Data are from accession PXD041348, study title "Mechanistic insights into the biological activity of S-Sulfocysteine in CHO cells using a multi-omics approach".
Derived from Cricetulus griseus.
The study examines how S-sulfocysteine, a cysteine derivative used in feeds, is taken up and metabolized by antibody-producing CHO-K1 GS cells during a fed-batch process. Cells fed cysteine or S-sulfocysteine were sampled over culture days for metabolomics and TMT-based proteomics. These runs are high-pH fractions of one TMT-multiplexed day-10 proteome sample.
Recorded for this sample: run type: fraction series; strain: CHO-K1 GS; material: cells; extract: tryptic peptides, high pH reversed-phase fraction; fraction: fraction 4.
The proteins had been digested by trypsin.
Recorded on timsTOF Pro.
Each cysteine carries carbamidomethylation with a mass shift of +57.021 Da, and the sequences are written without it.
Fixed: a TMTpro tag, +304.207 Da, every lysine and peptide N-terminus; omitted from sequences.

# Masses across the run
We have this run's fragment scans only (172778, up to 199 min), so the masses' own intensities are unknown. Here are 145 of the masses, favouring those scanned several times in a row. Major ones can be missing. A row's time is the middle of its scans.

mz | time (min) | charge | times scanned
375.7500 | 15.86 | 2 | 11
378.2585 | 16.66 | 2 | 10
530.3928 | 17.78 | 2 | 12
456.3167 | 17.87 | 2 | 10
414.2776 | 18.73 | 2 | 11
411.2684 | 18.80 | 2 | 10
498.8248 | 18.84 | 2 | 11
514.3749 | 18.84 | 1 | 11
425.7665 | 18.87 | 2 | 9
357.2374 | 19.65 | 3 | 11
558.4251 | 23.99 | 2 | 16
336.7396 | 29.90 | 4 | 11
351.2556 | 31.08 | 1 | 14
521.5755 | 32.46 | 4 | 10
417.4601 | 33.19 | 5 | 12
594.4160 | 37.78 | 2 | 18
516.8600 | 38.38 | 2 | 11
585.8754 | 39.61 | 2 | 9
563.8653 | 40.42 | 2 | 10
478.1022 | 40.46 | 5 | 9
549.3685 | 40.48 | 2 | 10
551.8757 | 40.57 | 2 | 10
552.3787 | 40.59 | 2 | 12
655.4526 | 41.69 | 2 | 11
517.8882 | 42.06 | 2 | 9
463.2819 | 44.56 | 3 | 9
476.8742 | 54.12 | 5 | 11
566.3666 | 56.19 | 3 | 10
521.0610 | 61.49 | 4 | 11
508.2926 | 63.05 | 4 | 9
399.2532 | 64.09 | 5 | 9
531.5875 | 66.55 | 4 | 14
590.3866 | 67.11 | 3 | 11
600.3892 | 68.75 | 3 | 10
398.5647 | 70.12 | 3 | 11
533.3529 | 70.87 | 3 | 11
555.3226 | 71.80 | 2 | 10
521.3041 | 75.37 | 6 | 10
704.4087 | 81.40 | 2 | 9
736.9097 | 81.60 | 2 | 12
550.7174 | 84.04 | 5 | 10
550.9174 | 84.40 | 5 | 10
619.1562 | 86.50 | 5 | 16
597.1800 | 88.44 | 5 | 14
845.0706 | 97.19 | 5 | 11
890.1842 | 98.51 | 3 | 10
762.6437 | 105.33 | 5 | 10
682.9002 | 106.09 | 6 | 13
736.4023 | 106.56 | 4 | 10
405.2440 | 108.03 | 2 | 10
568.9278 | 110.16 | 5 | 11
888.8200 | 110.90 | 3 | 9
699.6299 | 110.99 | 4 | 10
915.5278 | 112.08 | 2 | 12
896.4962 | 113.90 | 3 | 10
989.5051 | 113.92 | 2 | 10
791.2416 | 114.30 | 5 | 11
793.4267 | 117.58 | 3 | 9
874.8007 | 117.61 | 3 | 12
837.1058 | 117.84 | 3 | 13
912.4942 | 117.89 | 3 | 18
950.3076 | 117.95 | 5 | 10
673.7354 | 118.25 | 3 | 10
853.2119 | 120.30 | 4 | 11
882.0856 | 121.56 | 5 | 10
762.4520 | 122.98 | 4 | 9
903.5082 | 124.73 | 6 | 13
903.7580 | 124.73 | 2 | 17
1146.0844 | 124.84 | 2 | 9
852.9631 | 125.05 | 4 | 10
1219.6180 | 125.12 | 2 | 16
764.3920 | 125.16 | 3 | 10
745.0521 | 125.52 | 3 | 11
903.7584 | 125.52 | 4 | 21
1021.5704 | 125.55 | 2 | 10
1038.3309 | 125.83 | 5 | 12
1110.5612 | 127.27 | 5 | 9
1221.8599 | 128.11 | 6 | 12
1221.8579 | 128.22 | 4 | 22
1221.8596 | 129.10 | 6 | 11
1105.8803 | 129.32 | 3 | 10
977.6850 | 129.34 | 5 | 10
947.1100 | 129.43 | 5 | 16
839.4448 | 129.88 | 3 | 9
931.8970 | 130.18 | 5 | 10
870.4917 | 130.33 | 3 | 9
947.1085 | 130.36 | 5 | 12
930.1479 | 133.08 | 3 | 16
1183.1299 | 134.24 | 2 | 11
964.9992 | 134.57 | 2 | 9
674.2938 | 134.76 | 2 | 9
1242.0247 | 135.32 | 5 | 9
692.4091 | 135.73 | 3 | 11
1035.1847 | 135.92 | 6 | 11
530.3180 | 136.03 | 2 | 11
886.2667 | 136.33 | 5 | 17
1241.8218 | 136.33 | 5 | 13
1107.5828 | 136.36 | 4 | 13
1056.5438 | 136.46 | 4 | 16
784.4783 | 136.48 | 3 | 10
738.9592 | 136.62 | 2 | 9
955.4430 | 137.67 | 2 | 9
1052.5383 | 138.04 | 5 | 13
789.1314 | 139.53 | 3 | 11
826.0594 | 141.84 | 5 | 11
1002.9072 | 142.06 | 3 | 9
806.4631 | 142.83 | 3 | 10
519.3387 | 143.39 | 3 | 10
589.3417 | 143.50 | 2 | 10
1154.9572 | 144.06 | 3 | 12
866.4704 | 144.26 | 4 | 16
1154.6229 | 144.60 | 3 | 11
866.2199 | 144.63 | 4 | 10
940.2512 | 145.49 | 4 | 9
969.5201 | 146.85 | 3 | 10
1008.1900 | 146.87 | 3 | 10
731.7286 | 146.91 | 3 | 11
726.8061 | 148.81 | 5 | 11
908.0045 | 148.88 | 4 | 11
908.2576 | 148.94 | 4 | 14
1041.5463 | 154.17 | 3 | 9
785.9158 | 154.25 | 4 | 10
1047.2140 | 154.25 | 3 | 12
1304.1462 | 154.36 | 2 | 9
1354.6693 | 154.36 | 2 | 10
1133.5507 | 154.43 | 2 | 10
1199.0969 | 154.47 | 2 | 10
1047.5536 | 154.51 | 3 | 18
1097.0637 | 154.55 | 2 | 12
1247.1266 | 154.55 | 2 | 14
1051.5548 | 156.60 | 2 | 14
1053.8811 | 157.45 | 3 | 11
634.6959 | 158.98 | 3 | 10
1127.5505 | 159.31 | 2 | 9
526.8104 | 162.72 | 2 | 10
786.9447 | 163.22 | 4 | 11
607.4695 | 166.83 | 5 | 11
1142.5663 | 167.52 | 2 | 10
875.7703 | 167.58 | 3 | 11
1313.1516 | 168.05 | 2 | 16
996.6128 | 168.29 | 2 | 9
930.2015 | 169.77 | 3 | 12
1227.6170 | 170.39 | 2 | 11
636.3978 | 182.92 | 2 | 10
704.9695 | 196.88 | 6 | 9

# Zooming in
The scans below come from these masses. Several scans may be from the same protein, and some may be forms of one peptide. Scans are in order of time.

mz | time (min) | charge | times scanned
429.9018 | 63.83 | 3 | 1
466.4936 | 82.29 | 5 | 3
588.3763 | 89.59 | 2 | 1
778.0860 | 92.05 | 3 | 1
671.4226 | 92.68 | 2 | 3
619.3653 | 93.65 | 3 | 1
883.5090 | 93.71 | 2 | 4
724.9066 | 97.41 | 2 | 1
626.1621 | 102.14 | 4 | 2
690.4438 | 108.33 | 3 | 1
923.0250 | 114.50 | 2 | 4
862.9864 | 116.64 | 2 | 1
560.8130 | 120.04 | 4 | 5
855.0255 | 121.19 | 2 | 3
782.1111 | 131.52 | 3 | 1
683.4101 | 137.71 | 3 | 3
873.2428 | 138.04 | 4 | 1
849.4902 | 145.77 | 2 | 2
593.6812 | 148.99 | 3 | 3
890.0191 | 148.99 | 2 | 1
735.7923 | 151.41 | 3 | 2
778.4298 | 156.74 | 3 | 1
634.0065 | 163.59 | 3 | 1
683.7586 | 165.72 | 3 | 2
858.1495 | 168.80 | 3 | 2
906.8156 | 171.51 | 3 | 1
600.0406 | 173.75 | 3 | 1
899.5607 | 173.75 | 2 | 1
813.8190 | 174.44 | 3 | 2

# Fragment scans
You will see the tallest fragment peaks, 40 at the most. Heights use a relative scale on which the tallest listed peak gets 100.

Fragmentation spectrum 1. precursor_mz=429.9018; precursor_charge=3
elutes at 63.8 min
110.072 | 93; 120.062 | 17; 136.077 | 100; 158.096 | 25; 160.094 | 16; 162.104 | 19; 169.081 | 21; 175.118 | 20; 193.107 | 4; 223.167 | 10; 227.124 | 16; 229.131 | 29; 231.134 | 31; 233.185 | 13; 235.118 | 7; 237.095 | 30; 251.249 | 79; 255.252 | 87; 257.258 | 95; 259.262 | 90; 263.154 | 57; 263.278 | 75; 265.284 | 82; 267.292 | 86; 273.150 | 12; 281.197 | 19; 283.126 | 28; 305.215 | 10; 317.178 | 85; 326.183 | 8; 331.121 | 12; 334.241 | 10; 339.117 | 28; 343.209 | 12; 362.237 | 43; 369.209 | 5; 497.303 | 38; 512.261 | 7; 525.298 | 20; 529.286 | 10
Peak annotations:
y1 175.118
y3 343.209
y4 529.286
b1 362.237
b2 525.298
y2-NH3 229.131
y3-NH3 326.183
y4-NH3 512.261
a1 334.241
a2 497.303
imm. H 110.072
imm. Y 136.077
whole tag 305.215
Ranking: {"GYPHWPAR": "confident, 99%"}
From: PC4 and SFRS1-interacting protein (Psip1, A0A061IJB5)

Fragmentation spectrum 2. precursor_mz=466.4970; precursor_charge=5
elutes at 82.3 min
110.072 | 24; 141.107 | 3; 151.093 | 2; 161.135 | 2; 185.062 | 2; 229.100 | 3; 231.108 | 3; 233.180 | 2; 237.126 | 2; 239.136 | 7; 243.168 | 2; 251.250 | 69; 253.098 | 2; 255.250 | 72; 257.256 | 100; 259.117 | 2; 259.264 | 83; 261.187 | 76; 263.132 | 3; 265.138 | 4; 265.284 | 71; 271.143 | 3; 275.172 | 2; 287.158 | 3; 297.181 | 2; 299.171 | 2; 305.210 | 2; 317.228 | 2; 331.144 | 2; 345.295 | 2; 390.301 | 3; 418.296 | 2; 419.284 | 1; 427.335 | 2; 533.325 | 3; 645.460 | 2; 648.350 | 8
Peak annotations: nothing assigned
Ranking: no peptide assigned

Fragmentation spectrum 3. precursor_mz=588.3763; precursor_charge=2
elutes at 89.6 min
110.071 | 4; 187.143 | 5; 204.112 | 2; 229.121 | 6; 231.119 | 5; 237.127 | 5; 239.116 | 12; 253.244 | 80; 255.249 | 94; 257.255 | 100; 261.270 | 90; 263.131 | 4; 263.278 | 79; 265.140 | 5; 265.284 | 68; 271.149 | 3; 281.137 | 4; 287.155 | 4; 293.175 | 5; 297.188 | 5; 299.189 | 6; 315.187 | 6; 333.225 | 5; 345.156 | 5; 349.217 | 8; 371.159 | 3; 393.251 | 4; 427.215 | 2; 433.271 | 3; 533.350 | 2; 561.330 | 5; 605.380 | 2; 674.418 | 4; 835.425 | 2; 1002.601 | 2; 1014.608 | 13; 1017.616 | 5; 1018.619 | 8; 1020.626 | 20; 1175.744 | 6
Peak annotations:
b1 433.271
b2 561.330
b3 674.418
prec 1175.744
Ranking: {"QQLLTLR": "leaning, 80%"}
From: Pachytene checkpoint protein 2 homolog (Trip13, A0A8C2LH85), if the peptide is right

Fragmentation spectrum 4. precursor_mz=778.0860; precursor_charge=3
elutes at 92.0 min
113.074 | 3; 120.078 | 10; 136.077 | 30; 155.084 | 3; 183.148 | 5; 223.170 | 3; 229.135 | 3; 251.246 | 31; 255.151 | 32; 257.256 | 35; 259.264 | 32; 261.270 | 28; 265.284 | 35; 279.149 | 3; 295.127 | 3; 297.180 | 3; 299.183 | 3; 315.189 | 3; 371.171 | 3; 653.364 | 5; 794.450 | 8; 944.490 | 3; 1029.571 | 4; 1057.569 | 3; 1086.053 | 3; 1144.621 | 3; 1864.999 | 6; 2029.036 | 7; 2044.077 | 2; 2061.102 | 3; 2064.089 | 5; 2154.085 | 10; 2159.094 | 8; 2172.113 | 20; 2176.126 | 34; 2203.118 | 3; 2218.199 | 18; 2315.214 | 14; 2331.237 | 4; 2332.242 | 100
Peak annotations:
y7 794.450
y18 1864.999
b3 653.364
b6 944.490
b7 1057.569
b17 2044.077
y11-NH3 1144.621
a7 1029.571
imm. F 120.078
imm. Y 136.077
Ranking: {"YGQFSGLNPGGRPITPPRN": "fairly confident, 85%"}
From: Serine/threonine-protein phosphatase (Ppp1ca, A0A8C2LGY1)

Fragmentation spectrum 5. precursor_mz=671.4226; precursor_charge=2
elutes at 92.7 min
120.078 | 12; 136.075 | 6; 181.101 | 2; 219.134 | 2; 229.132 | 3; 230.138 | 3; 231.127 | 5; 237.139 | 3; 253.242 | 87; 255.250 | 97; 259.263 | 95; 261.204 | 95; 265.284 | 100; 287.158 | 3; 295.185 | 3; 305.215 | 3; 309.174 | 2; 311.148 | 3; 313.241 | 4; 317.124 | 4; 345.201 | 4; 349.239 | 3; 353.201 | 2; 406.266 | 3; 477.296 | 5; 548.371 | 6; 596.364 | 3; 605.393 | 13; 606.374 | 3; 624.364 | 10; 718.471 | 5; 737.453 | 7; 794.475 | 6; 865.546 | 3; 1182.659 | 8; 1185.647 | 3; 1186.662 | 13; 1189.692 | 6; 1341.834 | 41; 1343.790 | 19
Peak annotations:
y2 548.371
y3 605.393
y4 718.471
y5 865.546
b1 406.266
b2 477.296
b3 624.364
b4 737.453
b5 794.475
a3 596.364
prec 1341.834
imm. F 120.078
whole tag 305.215
Ranking: {"TAFLGPK": "leaning, 65%"}
From: PC4 and SFRS1-interacting protein (Psip1, A0A061IJB5), if the peptide is right

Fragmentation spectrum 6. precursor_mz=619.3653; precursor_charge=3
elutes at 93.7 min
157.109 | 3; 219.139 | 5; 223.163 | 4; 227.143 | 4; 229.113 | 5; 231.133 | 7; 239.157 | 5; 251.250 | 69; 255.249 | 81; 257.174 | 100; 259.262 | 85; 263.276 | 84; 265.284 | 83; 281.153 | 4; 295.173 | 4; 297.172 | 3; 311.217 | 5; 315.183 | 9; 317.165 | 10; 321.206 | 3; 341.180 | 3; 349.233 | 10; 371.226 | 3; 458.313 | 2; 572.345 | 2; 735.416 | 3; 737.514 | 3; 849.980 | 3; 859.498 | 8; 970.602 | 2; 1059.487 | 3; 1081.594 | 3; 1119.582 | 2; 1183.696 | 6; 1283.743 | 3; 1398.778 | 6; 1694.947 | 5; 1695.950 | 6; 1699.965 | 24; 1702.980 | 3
Peak annotations:
y5 572.345
y8 859.498
y10 1119.582
b1 737.514
b5 1183.696
b7 1398.778
b8 2+ 735.416
y1-H2O 157.109
Ranking: {"KMESVTNAVLR": "fairly confident, 90%"}
From: Alpha-ketoglutarate-dependent dioxygenase FTO (Fto, A0A9J7JG17)

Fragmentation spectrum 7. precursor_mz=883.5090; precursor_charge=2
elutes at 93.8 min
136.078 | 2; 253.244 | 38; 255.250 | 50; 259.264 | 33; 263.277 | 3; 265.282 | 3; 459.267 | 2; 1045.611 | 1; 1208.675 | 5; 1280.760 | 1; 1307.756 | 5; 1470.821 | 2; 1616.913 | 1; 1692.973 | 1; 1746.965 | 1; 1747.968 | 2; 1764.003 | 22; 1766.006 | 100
Peak annotations: nothing assigned
Ranking: unidentified

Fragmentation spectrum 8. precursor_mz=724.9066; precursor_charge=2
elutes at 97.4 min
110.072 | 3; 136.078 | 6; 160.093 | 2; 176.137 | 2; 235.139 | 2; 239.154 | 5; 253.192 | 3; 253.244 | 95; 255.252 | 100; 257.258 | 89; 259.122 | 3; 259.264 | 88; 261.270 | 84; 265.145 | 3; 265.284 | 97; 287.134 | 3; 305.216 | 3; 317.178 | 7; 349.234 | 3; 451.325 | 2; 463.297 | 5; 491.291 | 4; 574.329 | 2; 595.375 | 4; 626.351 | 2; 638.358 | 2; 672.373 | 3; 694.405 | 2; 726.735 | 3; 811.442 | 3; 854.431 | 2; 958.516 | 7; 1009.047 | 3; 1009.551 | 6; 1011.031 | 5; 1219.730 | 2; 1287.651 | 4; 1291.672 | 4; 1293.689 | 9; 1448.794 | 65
Peak annotations:
y3 595.375
y5 811.442
y6 958.516
b1 491.291
b2 638.358
b4 854.431
a1 463.297
prec 1448.794
Ranking: {"WFSESGK": "fairly confident, 90%"}
From: Pachytene checkpoint protein 2 homolog (Trip13, A0A8C2LH85)

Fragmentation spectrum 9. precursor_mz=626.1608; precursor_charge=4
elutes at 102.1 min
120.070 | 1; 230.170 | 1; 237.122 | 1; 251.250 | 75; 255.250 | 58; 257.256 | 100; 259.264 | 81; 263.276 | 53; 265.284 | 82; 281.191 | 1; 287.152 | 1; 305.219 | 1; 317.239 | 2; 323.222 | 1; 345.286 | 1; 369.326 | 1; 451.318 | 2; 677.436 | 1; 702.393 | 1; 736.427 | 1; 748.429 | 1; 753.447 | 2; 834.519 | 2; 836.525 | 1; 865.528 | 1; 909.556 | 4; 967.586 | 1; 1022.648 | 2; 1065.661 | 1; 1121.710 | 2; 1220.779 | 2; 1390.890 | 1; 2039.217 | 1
Peak annotations:
y1 451.318
b3 909.556
b4 1022.648
b5 1121.710
b6 1220.779
b8 1390.890
Ranking: {"GKDIVVLGVEKK": "fairly confident, 90%"}
From: Proteasome subunit alpha type (Psma7, A0A3L7HJ58)

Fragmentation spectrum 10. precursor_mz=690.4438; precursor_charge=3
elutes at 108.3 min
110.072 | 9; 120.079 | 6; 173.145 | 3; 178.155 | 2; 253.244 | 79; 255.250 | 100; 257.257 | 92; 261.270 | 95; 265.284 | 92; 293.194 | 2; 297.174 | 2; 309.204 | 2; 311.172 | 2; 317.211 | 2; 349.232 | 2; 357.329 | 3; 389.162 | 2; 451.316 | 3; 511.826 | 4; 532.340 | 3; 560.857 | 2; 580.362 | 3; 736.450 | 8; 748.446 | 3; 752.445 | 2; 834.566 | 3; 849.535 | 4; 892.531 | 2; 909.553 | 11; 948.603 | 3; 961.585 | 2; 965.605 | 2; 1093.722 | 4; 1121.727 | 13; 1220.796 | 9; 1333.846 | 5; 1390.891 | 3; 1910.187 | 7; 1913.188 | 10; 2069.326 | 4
Compared with scan 9, this peptide measures about 432.30 Da lighter. Recurring here: that scan's b3, b5, b6, b8 and y1.
Peak annotations:
y1 451.316
y2 580.362
y4 736.450
y5 849.535
y6 948.603
b3 909.553
b4 2+ 511.826
b5 1121.727
b6 1220.796
b8 1390.891
b3-NH3 892.531
a5 1093.722
Ranking: {"GKDIVVLGVEK": "fairly confident, 90%"}
From: Proteasome subunit alpha type (Psma7, A0A3L7HJ58)

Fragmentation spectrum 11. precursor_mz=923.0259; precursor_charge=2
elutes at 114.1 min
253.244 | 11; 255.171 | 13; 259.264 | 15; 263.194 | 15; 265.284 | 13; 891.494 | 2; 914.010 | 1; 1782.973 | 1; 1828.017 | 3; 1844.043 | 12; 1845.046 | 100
Peak annotations:
prec-H2O 2+ 914.010
prec 1845.046
Ranking: {"ILIGDPGCTYK": "tentative, 60%"}
From: Alpha-ketoglutarate-dependent dioxygenase FTO (Fto, A0A9J7JG17), if the peptide is right

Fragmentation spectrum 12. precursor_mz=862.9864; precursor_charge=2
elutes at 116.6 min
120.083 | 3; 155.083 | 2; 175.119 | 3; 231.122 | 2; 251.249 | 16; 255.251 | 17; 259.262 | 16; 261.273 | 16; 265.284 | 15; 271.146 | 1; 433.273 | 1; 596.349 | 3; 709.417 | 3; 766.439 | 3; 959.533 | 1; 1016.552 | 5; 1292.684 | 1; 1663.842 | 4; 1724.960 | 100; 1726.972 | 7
Peak annotations:
y1 175.119
y9 959.533
y10 1016.552
y12 1292.684
b1 433.273
b3 709.417
b4 766.439
prec 1724.960
imm. F 120.083
Ranking: {"QYIGPPSTAAIFR": "fairly confident, 90%"}
From: Pachytene checkpoint protein 2 homolog (Trip13, A0A8C2LH85)

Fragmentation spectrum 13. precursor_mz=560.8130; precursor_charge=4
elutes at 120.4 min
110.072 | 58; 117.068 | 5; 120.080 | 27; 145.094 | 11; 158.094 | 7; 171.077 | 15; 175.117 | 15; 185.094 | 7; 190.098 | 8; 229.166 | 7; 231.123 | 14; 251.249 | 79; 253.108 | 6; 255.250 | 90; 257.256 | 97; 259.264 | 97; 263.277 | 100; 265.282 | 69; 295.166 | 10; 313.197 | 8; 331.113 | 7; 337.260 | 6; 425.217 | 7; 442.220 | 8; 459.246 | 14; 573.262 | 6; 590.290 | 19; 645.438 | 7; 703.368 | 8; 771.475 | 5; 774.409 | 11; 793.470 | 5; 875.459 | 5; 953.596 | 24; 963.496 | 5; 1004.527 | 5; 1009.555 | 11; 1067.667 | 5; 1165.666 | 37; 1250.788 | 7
Peak annotations: nothing assigned
Ranking: no confident match

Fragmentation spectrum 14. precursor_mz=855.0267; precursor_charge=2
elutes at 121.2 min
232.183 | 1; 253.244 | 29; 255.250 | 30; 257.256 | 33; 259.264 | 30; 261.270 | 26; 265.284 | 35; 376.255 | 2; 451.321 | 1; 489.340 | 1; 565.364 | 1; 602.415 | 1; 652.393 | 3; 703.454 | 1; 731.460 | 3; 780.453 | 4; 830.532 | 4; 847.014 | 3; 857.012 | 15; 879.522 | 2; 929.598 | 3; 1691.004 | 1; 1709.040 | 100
Peak annotations:
y1 451.321
y3 565.364
y4 652.393
y5 780.453
y6 879.522
b1 376.255
b2 489.340
b3 602.415
b4 731.460
b5 830.532
b6 929.598
prec 1709.040
Ranking: {"ALLEVVQSGGK": "fairly confident, 90%"}
From: Proteasome subunit alpha type (Psma7, A0A3L7HJ58)

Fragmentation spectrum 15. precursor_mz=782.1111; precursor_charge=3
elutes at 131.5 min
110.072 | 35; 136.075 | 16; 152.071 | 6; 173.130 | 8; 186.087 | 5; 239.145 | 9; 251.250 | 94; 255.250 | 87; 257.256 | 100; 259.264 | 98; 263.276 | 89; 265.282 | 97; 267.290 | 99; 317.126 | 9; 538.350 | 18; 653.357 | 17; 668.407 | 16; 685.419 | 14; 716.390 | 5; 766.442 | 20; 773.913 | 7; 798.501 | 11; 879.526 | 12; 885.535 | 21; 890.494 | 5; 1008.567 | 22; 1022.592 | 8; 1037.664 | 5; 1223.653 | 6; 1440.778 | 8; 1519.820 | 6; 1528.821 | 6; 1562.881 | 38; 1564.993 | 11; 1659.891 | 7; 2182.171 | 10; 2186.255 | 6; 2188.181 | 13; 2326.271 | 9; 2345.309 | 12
Peak annotations:
y2 538.350
y3 685.419
y4 798.501
y5 885.535
y6 1022.592
y8 1223.653
b3 653.357
b4 766.442
b5 879.526
b6 1008.567
b11 2+ 773.913
b12 1659.891
b11-H2O 1528.821
imm. H 110.072
imm. Y 136.075
Ranking: {"YGQLIEINSHSLFSK": "confident, 99%"}
From: Pachytene checkpoint protein 2 homolog (Trip13, A0A8C2LH85)

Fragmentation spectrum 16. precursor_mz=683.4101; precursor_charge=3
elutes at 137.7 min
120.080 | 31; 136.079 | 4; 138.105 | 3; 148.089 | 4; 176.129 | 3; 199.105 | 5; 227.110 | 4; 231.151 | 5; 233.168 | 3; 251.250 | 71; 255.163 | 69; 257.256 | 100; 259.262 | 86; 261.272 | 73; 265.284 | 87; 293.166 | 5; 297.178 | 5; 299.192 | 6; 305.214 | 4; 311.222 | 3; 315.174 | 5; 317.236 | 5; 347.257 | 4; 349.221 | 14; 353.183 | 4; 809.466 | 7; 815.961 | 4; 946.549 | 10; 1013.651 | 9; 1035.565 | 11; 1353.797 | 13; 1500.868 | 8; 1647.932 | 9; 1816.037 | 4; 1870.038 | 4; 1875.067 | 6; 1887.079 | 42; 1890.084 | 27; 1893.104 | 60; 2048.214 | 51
Peak annotations:
y6 809.466
y8 1035.565
y10 2+ 815.961
b3 1013.651
b6 1353.797
b7 1500.868
b8 1647.932
prec 2048.214
imm. F 120.080
whole tag 305.214
Ranking: {"IKYPENFFLLR": "fairly confident, 90%"}
From: Serine/threonine-protein phosphatase (Ppp1ca, A0A8C2LGY1)

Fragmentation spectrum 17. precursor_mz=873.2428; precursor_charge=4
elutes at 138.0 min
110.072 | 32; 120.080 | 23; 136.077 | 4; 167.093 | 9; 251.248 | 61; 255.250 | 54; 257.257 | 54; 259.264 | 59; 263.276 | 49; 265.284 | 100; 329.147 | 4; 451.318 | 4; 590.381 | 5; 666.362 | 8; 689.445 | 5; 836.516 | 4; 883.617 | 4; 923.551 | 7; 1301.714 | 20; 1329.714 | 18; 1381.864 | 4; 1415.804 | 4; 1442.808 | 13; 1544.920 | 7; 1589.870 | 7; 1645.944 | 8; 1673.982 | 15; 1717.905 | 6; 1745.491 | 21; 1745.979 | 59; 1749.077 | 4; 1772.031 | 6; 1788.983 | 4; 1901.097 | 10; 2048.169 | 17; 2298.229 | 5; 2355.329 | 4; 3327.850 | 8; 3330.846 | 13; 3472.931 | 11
Peak annotations:
y1 451.318
y2 883.617
y7 1381.864
y8 1544.920
y9 1673.982
y11 1901.097
y12 2048.169
y15 2355.329
b3 590.381
b4 689.445
b5 836.516
b6 923.551
b10 1329.714
b11 1442.808
b12 1589.870
b13 1717.905
a10 1301.714
prec 2+ 1745.491
int AQE 329.147
imm. H 110.072
imm. F 120.080
imm. Y 136.077
prec 2+ isotope 1745.979
Ranking: {"AITVFSPDGHLFQVEYAQEAVKK": "confident, 99%"}
From: Proteasome subunit alpha type (Psma7, A0A3L7HJ58)

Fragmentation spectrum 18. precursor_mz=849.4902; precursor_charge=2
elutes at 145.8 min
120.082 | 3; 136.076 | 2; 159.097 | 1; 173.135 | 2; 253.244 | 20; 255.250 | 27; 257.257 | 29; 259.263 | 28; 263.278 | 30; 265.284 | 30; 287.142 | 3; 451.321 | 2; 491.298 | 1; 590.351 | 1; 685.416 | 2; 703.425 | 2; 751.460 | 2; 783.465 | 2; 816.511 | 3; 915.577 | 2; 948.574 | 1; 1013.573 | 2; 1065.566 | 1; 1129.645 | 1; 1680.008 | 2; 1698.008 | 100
Peak annotations:
y1 451.321
y3 685.416
b4 751.460
b6 1013.573
imm. F 120.082
imm. Y 136.076
Ranking: {"VSIFFDYAK": "fairly confident, 90%"}
From: V-type proton ATPase subunit H (Atp6v1h, A0A8C2QKF5)
Apparently also in the isolation window: DAVLLVFANK [z=2] - b3 590.351, y4 783.465, b5 816.511, b6 915.577

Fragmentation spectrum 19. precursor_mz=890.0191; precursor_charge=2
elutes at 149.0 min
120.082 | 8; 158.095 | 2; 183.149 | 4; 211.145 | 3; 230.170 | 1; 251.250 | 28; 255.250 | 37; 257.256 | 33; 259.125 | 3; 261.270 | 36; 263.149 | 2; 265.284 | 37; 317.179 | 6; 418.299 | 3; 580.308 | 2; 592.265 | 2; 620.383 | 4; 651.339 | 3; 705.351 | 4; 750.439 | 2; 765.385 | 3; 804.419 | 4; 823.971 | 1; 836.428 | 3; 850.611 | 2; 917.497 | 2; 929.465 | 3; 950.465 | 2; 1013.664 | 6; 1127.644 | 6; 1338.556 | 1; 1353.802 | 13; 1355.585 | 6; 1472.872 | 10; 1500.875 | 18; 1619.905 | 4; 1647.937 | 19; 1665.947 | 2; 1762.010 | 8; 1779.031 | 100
Relative to scan 16, the neutral mass is about 269.18 Da lighter. Recurring here: that scan's b3, b6, b7 and b8.
Peak annotations:
b1 418.299
b3 1013.664
b5 2+ 620.383
b6 1353.802
b7 1500.875
b8 1647.937
a7 1472.872
prec 1779.031
imm. F 120.082
Ranking: {"IKYPENFFL": "confident, 99%"}
From: Serine/threonine-protein phosphatase (Ppp1ca, A0A8C2LGY1)

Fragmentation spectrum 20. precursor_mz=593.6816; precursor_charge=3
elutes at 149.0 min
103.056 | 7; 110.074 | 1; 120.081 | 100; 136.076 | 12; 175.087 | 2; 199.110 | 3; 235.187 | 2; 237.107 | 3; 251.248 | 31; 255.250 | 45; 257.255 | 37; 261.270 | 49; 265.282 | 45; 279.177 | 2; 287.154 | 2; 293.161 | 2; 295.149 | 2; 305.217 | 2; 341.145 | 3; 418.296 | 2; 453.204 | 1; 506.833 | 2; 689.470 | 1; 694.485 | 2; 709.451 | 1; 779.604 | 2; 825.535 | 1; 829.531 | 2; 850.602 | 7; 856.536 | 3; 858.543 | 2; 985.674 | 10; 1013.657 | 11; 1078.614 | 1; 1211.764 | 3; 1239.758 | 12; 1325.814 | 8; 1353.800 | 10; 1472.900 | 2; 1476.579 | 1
Same neutral mass as scan 19, at another charge and at about the same time. Shared peaks include scan 19's b1, b3 and b6.
Peak annotations:
b1 418.296
b2 850.602
b3 1013.657
b5 1239.758
b6 1353.800
a3 985.674
a5 1211.764
a6 1325.814
int PEN 341.145
imm. F 120.081
imm. Y 136.076
Ranking: {"IKYPENFFL": "tentative, 55%"}
From: Serine/threonine-protein phosphatase (Ppp1ca, A0A8C2LGY1), if the peptide is right

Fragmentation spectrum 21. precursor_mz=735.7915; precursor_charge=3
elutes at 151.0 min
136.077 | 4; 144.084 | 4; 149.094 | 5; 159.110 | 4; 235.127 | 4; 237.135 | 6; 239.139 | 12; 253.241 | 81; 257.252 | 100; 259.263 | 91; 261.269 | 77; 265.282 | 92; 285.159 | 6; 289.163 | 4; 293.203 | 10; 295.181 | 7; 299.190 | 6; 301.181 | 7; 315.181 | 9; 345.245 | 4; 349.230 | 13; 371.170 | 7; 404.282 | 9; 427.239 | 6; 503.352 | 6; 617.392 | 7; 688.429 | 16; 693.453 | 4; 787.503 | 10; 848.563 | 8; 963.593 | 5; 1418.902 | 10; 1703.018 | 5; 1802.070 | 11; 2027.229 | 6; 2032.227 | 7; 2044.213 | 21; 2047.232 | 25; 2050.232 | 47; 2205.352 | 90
Peak annotations:
y4 848.563
y5 963.593
y12 1703.018
y13 1802.070
b1 404.282
b2 503.352
b3 617.392
b4 688.429
b5 787.503
prec 2205.352
Ranking: {"VVNAVLTQIDQIKR": "fairly confident, 90%"}
From: Pachytene checkpoint protein 2 homolog (Trip13, A0A8C2LH85)

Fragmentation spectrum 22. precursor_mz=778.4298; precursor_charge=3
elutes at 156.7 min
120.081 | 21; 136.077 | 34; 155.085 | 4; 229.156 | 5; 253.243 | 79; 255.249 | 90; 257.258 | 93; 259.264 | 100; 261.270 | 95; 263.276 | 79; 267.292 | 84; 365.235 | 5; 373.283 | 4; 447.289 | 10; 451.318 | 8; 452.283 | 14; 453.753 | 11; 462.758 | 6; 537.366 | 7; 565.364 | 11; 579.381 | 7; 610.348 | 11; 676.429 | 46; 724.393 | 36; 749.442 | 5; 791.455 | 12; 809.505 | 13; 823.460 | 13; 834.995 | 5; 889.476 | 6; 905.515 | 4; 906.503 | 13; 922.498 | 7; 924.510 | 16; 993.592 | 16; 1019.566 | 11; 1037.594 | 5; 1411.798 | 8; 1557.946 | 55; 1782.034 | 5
Peak annotations:
y1 451.318
y2 579.381
y3 676.429
y4 791.455
y5 922.498
b2 447.289
b3 610.348
b4 724.393
b5 823.460
b6 924.510
b7 1037.594
b10 1411.798
b6-H2O 906.503
imm. F 120.081
imm. Y 136.077
Ranking: {"AAYNVTLLNFMDPQK": "confident, 99%"}
From: Alpha-ketoglutarate-dependent dioxygenase FTO (Fto, A0A9J7JG17)

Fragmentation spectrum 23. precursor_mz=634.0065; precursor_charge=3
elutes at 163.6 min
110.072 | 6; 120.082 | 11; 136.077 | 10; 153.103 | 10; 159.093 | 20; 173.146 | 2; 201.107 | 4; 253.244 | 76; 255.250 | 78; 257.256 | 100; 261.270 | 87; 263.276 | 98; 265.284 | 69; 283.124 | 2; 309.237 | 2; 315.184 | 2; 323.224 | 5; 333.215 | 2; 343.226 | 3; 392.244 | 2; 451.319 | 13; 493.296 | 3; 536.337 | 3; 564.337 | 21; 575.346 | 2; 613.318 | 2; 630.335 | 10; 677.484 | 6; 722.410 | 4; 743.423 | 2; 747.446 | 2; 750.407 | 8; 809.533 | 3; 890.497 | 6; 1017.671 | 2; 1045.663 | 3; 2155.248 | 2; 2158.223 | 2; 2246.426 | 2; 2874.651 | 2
Peak annotations:
y5 630.335
y6 743.423
y7 890.497
b1 392.244
b2 493.296
b3 564.337
b4 750.407
y5-NH3 613.318
a3 536.337
imm. F 120.082
imm. Y 136.077
imm. W 159.093
Ranking: {"STAWPYFLPMLNR": "fairly confident, 90%"}
From: V-type proton ATPase subunit H (Atp6v1h, A0A8C2QKF5)

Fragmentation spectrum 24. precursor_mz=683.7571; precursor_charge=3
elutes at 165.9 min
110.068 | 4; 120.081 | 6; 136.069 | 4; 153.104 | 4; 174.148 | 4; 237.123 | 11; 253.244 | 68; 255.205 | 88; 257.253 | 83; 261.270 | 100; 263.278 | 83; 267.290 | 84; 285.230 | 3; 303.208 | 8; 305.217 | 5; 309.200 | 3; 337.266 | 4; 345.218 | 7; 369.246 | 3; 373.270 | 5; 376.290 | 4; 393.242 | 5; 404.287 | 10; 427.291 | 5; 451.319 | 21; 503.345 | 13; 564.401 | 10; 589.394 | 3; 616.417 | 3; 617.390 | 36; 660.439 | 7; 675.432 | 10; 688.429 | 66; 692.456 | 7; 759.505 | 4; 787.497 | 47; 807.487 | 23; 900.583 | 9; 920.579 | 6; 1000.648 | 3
Relative to scan 21, this peptide measures about 156.10 Da lighter. The peaks in common include that scan's b1, b2, b3, b4 and b5. Shifted by that mass: scan 21's y4 to 692.456 (y3 here), y5 to 807.487 (y4 here).
Peak annotations:
y1 451.319
y2 564.401
y3 692.456
y4 807.487
y5 920.579
b1 404.287
b2 503.345
b3 617.390
b4 688.429
b5 787.497
b6 900.583
y3-NH3 675.432
a1 376.290
a3 589.394
a4 660.439
a5 759.505
Ranking: {"VVNAVLTQIDQIK": "confident, 99%"}
From: Pachytene checkpoint protein 2 homolog (Trip13, A0A8C2LH85)

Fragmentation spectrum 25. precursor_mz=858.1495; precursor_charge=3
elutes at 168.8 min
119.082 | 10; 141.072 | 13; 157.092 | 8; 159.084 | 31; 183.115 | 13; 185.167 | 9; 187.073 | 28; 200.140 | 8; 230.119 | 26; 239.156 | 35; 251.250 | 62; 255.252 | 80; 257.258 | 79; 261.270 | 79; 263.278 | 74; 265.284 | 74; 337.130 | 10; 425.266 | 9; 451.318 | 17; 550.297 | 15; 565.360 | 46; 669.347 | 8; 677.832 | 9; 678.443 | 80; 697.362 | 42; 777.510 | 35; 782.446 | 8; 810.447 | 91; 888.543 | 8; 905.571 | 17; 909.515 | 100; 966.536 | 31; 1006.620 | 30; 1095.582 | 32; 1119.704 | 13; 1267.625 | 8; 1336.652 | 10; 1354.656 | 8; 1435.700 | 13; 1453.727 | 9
Peak annotations:
y1 451.318
y2 565.360
y3 678.443
y4 777.510
y5 905.571
y6 1006.620
y7 1119.704
b2 550.297
b3 697.362
b4 810.447
b5 909.515
b6 966.536
b7 1095.582
b9 1267.625
b10 1354.656
b11 1453.727
y5-NH3 888.543
b10-H2O 1336.652
Ranking: {"NMFLVGEGDSVITQVLNK": "confident, 99%"}
From: PC4 and SFRS1-interacting protein (Psip1, A0A061IJB5)

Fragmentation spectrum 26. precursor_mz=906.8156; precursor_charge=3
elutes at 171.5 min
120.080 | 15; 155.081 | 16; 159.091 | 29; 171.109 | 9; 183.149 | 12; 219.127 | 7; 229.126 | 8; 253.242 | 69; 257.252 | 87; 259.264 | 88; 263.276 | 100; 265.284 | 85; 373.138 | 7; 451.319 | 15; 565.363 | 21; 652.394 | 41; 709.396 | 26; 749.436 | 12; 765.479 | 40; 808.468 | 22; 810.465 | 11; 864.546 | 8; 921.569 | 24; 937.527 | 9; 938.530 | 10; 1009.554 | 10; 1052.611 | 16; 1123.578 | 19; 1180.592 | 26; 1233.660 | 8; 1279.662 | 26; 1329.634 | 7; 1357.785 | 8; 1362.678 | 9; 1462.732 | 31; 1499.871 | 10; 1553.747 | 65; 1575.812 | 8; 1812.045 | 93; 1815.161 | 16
Peak annotations:
y1 451.319
y2 565.363
y3 652.394
y4 765.479
y5 864.546
y6 921.569
y7 1052.611
b3 709.396
b4 808.468
b7 1123.578
b8 1180.592
b9 1279.662
b11 1553.747
int EADG 373.138
imm. F 120.080
imm. W 159.091
Ranking: {"FAWVEADGVNCIMGVLSNK": "confident, 99%"}
From: V-type proton ATPase subunit H (Atp6v1h, A0A8C2QKF5)

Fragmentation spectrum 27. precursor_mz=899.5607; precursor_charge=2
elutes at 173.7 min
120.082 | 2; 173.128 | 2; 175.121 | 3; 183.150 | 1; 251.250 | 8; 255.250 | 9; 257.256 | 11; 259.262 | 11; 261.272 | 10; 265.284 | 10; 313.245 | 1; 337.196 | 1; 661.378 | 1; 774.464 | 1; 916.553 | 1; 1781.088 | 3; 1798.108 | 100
Peak annotations:
y1 175.121
b3 661.378
b4 774.464
b6 916.553
prec 1798.108
Ranking: {"NEILAAILAPLTVR": "fairly confident, 90%"}
From: Alpha-ketoglutarate-dependent dioxygenase FTO (Fto, A0A9J7JG17)

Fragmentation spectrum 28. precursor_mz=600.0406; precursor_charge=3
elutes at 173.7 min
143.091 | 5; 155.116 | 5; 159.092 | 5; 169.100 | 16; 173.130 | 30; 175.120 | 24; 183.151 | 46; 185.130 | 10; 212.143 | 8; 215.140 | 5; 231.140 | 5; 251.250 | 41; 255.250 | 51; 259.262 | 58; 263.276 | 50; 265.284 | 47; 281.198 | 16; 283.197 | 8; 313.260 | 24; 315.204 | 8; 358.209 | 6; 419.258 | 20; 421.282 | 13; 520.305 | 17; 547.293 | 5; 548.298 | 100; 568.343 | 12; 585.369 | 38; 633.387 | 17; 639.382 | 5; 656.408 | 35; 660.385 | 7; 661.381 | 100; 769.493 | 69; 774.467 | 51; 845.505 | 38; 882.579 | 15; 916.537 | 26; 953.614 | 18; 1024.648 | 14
Same neutral mass as scan 27, in a different charge state and at about the same time. Recurring here: that scan's b3, b4, b6 and y1.
Peak annotations:
y1 175.120
y5 585.369
y6 656.408
y7 769.493
y8 882.579
y9 953.614
y10 1024.648
b1 419.258
b2 548.298
b3 661.381
b4 774.467
b5 845.505
b6 916.537
y3-NH3 358.209
y5-NH3 568.343
y6-NH3 639.382
a2 520.305
a3 633.387
int LA 185.130
int LT 215.140
Ranking: {"NEILAAILAPLTVR": "confident, 99%"}
From: Alpha-ketoglutarate-dependent dioxygenase FTO (Fto, A0A9J7JG17)

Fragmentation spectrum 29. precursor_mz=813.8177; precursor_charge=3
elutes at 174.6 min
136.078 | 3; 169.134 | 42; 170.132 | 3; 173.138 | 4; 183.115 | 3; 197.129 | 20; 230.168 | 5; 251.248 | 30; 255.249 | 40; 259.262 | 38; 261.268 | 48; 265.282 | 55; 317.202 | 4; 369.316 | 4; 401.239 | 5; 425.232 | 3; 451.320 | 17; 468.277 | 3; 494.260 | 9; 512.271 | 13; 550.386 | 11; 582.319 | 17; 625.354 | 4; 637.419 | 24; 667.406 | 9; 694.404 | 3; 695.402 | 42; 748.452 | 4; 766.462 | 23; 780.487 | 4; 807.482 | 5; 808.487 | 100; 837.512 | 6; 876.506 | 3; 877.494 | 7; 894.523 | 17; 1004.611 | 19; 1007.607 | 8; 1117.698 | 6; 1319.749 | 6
Peak annotations:
y1 451.320
y2 550.386
y3 637.419
y4 766.462
y5 894.523
y6 1007.607
b1 468.277
b2 582.319
b3 695.402
b4 808.487
b6 1004.611
b7 1117.698
b9 1319.749
y4-H2O 748.452
y5-H2O 876.506
y5-NH3 877.494
y12-H2O 2+ 807.482
a3 667.406
a4 780.487
int PV-CO 169.134
int PV 197.129
int PVLSD 512.271
int PVLSDI 625.354
imm. Y 136.078
Ranking: {"YNIIPVLSDILQESVK": "confident, 99%"}
From: V-type proton ATPase subunit H (Atp6v1h, A0A8C2QKF5)

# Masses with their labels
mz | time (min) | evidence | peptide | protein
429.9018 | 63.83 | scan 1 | GYPHWPAR | Psip1
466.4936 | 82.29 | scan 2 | unassigned | -
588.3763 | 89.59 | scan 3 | QQLLTLR (uncertain) | Trip13, if the peptide is right
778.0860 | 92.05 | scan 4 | YGQFSGLNPGGRPITPPRN | Ppp1ca
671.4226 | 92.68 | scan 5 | TAFLGPK (uncertain) | Psip1, if the peptide is right
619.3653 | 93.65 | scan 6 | KMESVTNAVLR | Fto
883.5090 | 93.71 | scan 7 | unassigned | -
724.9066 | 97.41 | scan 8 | WFSESGK | Trip13
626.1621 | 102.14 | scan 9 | GKDIVVLGVEKK | Psma7
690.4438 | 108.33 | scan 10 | GKDIVVLGVEK | Psma7
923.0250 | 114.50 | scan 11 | ILIGDPGCTYK (uncertain) | Fto, if the peptide is right
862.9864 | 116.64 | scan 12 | QYIGPPSTAAIFR | Trip13
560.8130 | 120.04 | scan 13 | unassigned | -
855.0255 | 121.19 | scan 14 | ALLEVVQSGGK | Psma7
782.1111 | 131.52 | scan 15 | YGQLIEINSHSLFSK | Trip13
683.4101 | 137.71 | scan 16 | IKYPENFFLLR | Ppp1ca
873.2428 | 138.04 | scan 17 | AITVFSPDGHLFQVEYAQEAVKK | Psma7
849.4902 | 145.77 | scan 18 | VSIFFDYAK | Atp6v1h
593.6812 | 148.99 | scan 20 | IKYPENFFL (uncertain) | Ppp1ca, if the peptide is right
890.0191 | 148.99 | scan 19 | IKYPENFFL | Ppp1ca
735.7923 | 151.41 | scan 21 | VVNAVLTQIDQIKR | Trip13
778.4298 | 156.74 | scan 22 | AAYNVTLLNFMDPQK | Fto
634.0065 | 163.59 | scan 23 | STAWPYFLPMLNR | Atp6v1h
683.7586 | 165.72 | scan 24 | VVNAVLTQIDQIK | Trip13
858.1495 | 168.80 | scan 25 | NMFLVGEGDSVITQVLNK | Psip1
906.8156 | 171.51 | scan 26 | FAWVEADGVNCIMGVLSNK | Atp6v1h
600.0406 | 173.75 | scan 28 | NEILAAILAPLTVR | Fto
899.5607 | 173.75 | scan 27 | NEILAAILAPLTVR | Fto
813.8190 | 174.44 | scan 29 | YNIIPVLSDILQESVK | Atp6v1h

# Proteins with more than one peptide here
- Scans 1 and 25: 2 peptides of PC4 and SFRS1-interacting protein (Psip1, A0A061IJB5). These scans cover residues 17-24 and 424-441 of its 529 residues. Scan 5 may belong here too.
- Scans 4, 16 and 19: 3 peptides of Serine/threonine-protein phosphatase (Ppp1ca, A0A8C2LGY1). These scans cover residues 112-122 and 306-324 of its 330 residues. Scan 20 may belong here too.
- Scans 6, 22, 27 and 28: 3 peptides of Alpha-ketoglutarate-dependent dioxygenase FTO (Fto, A0A9J7JG17). These scans cover residues 211-225, 423-433 and 446-459 of its 548 residues. Scan 11 may belong here too.
- Scans 8, 12, 15, 21 and 24: 5 peptides of Pachytene checkpoint protein 2 homolog (Trip13, A0A8C2LH85). These scans cover residues 206-227, 276-289 and 317-329 of its 432 residues. Scan 3 may belong here too.
- Scans 9, 10, 14 and 17: 4 peptides of Proteasome subunit alpha type (Psma7, A0A3L7HJ58). These scans cover residues 6-28, 37-48 and 194-204 of its 248 residues.
- Scans 18, 23, 26 and 29: 4 peptides of V-type proton ATPase subunit H (Atp6v1h, A0A8C2QKF5). These scans cover residues 108-116, 120-132, 216-234 and 263-278 of its 483 residues.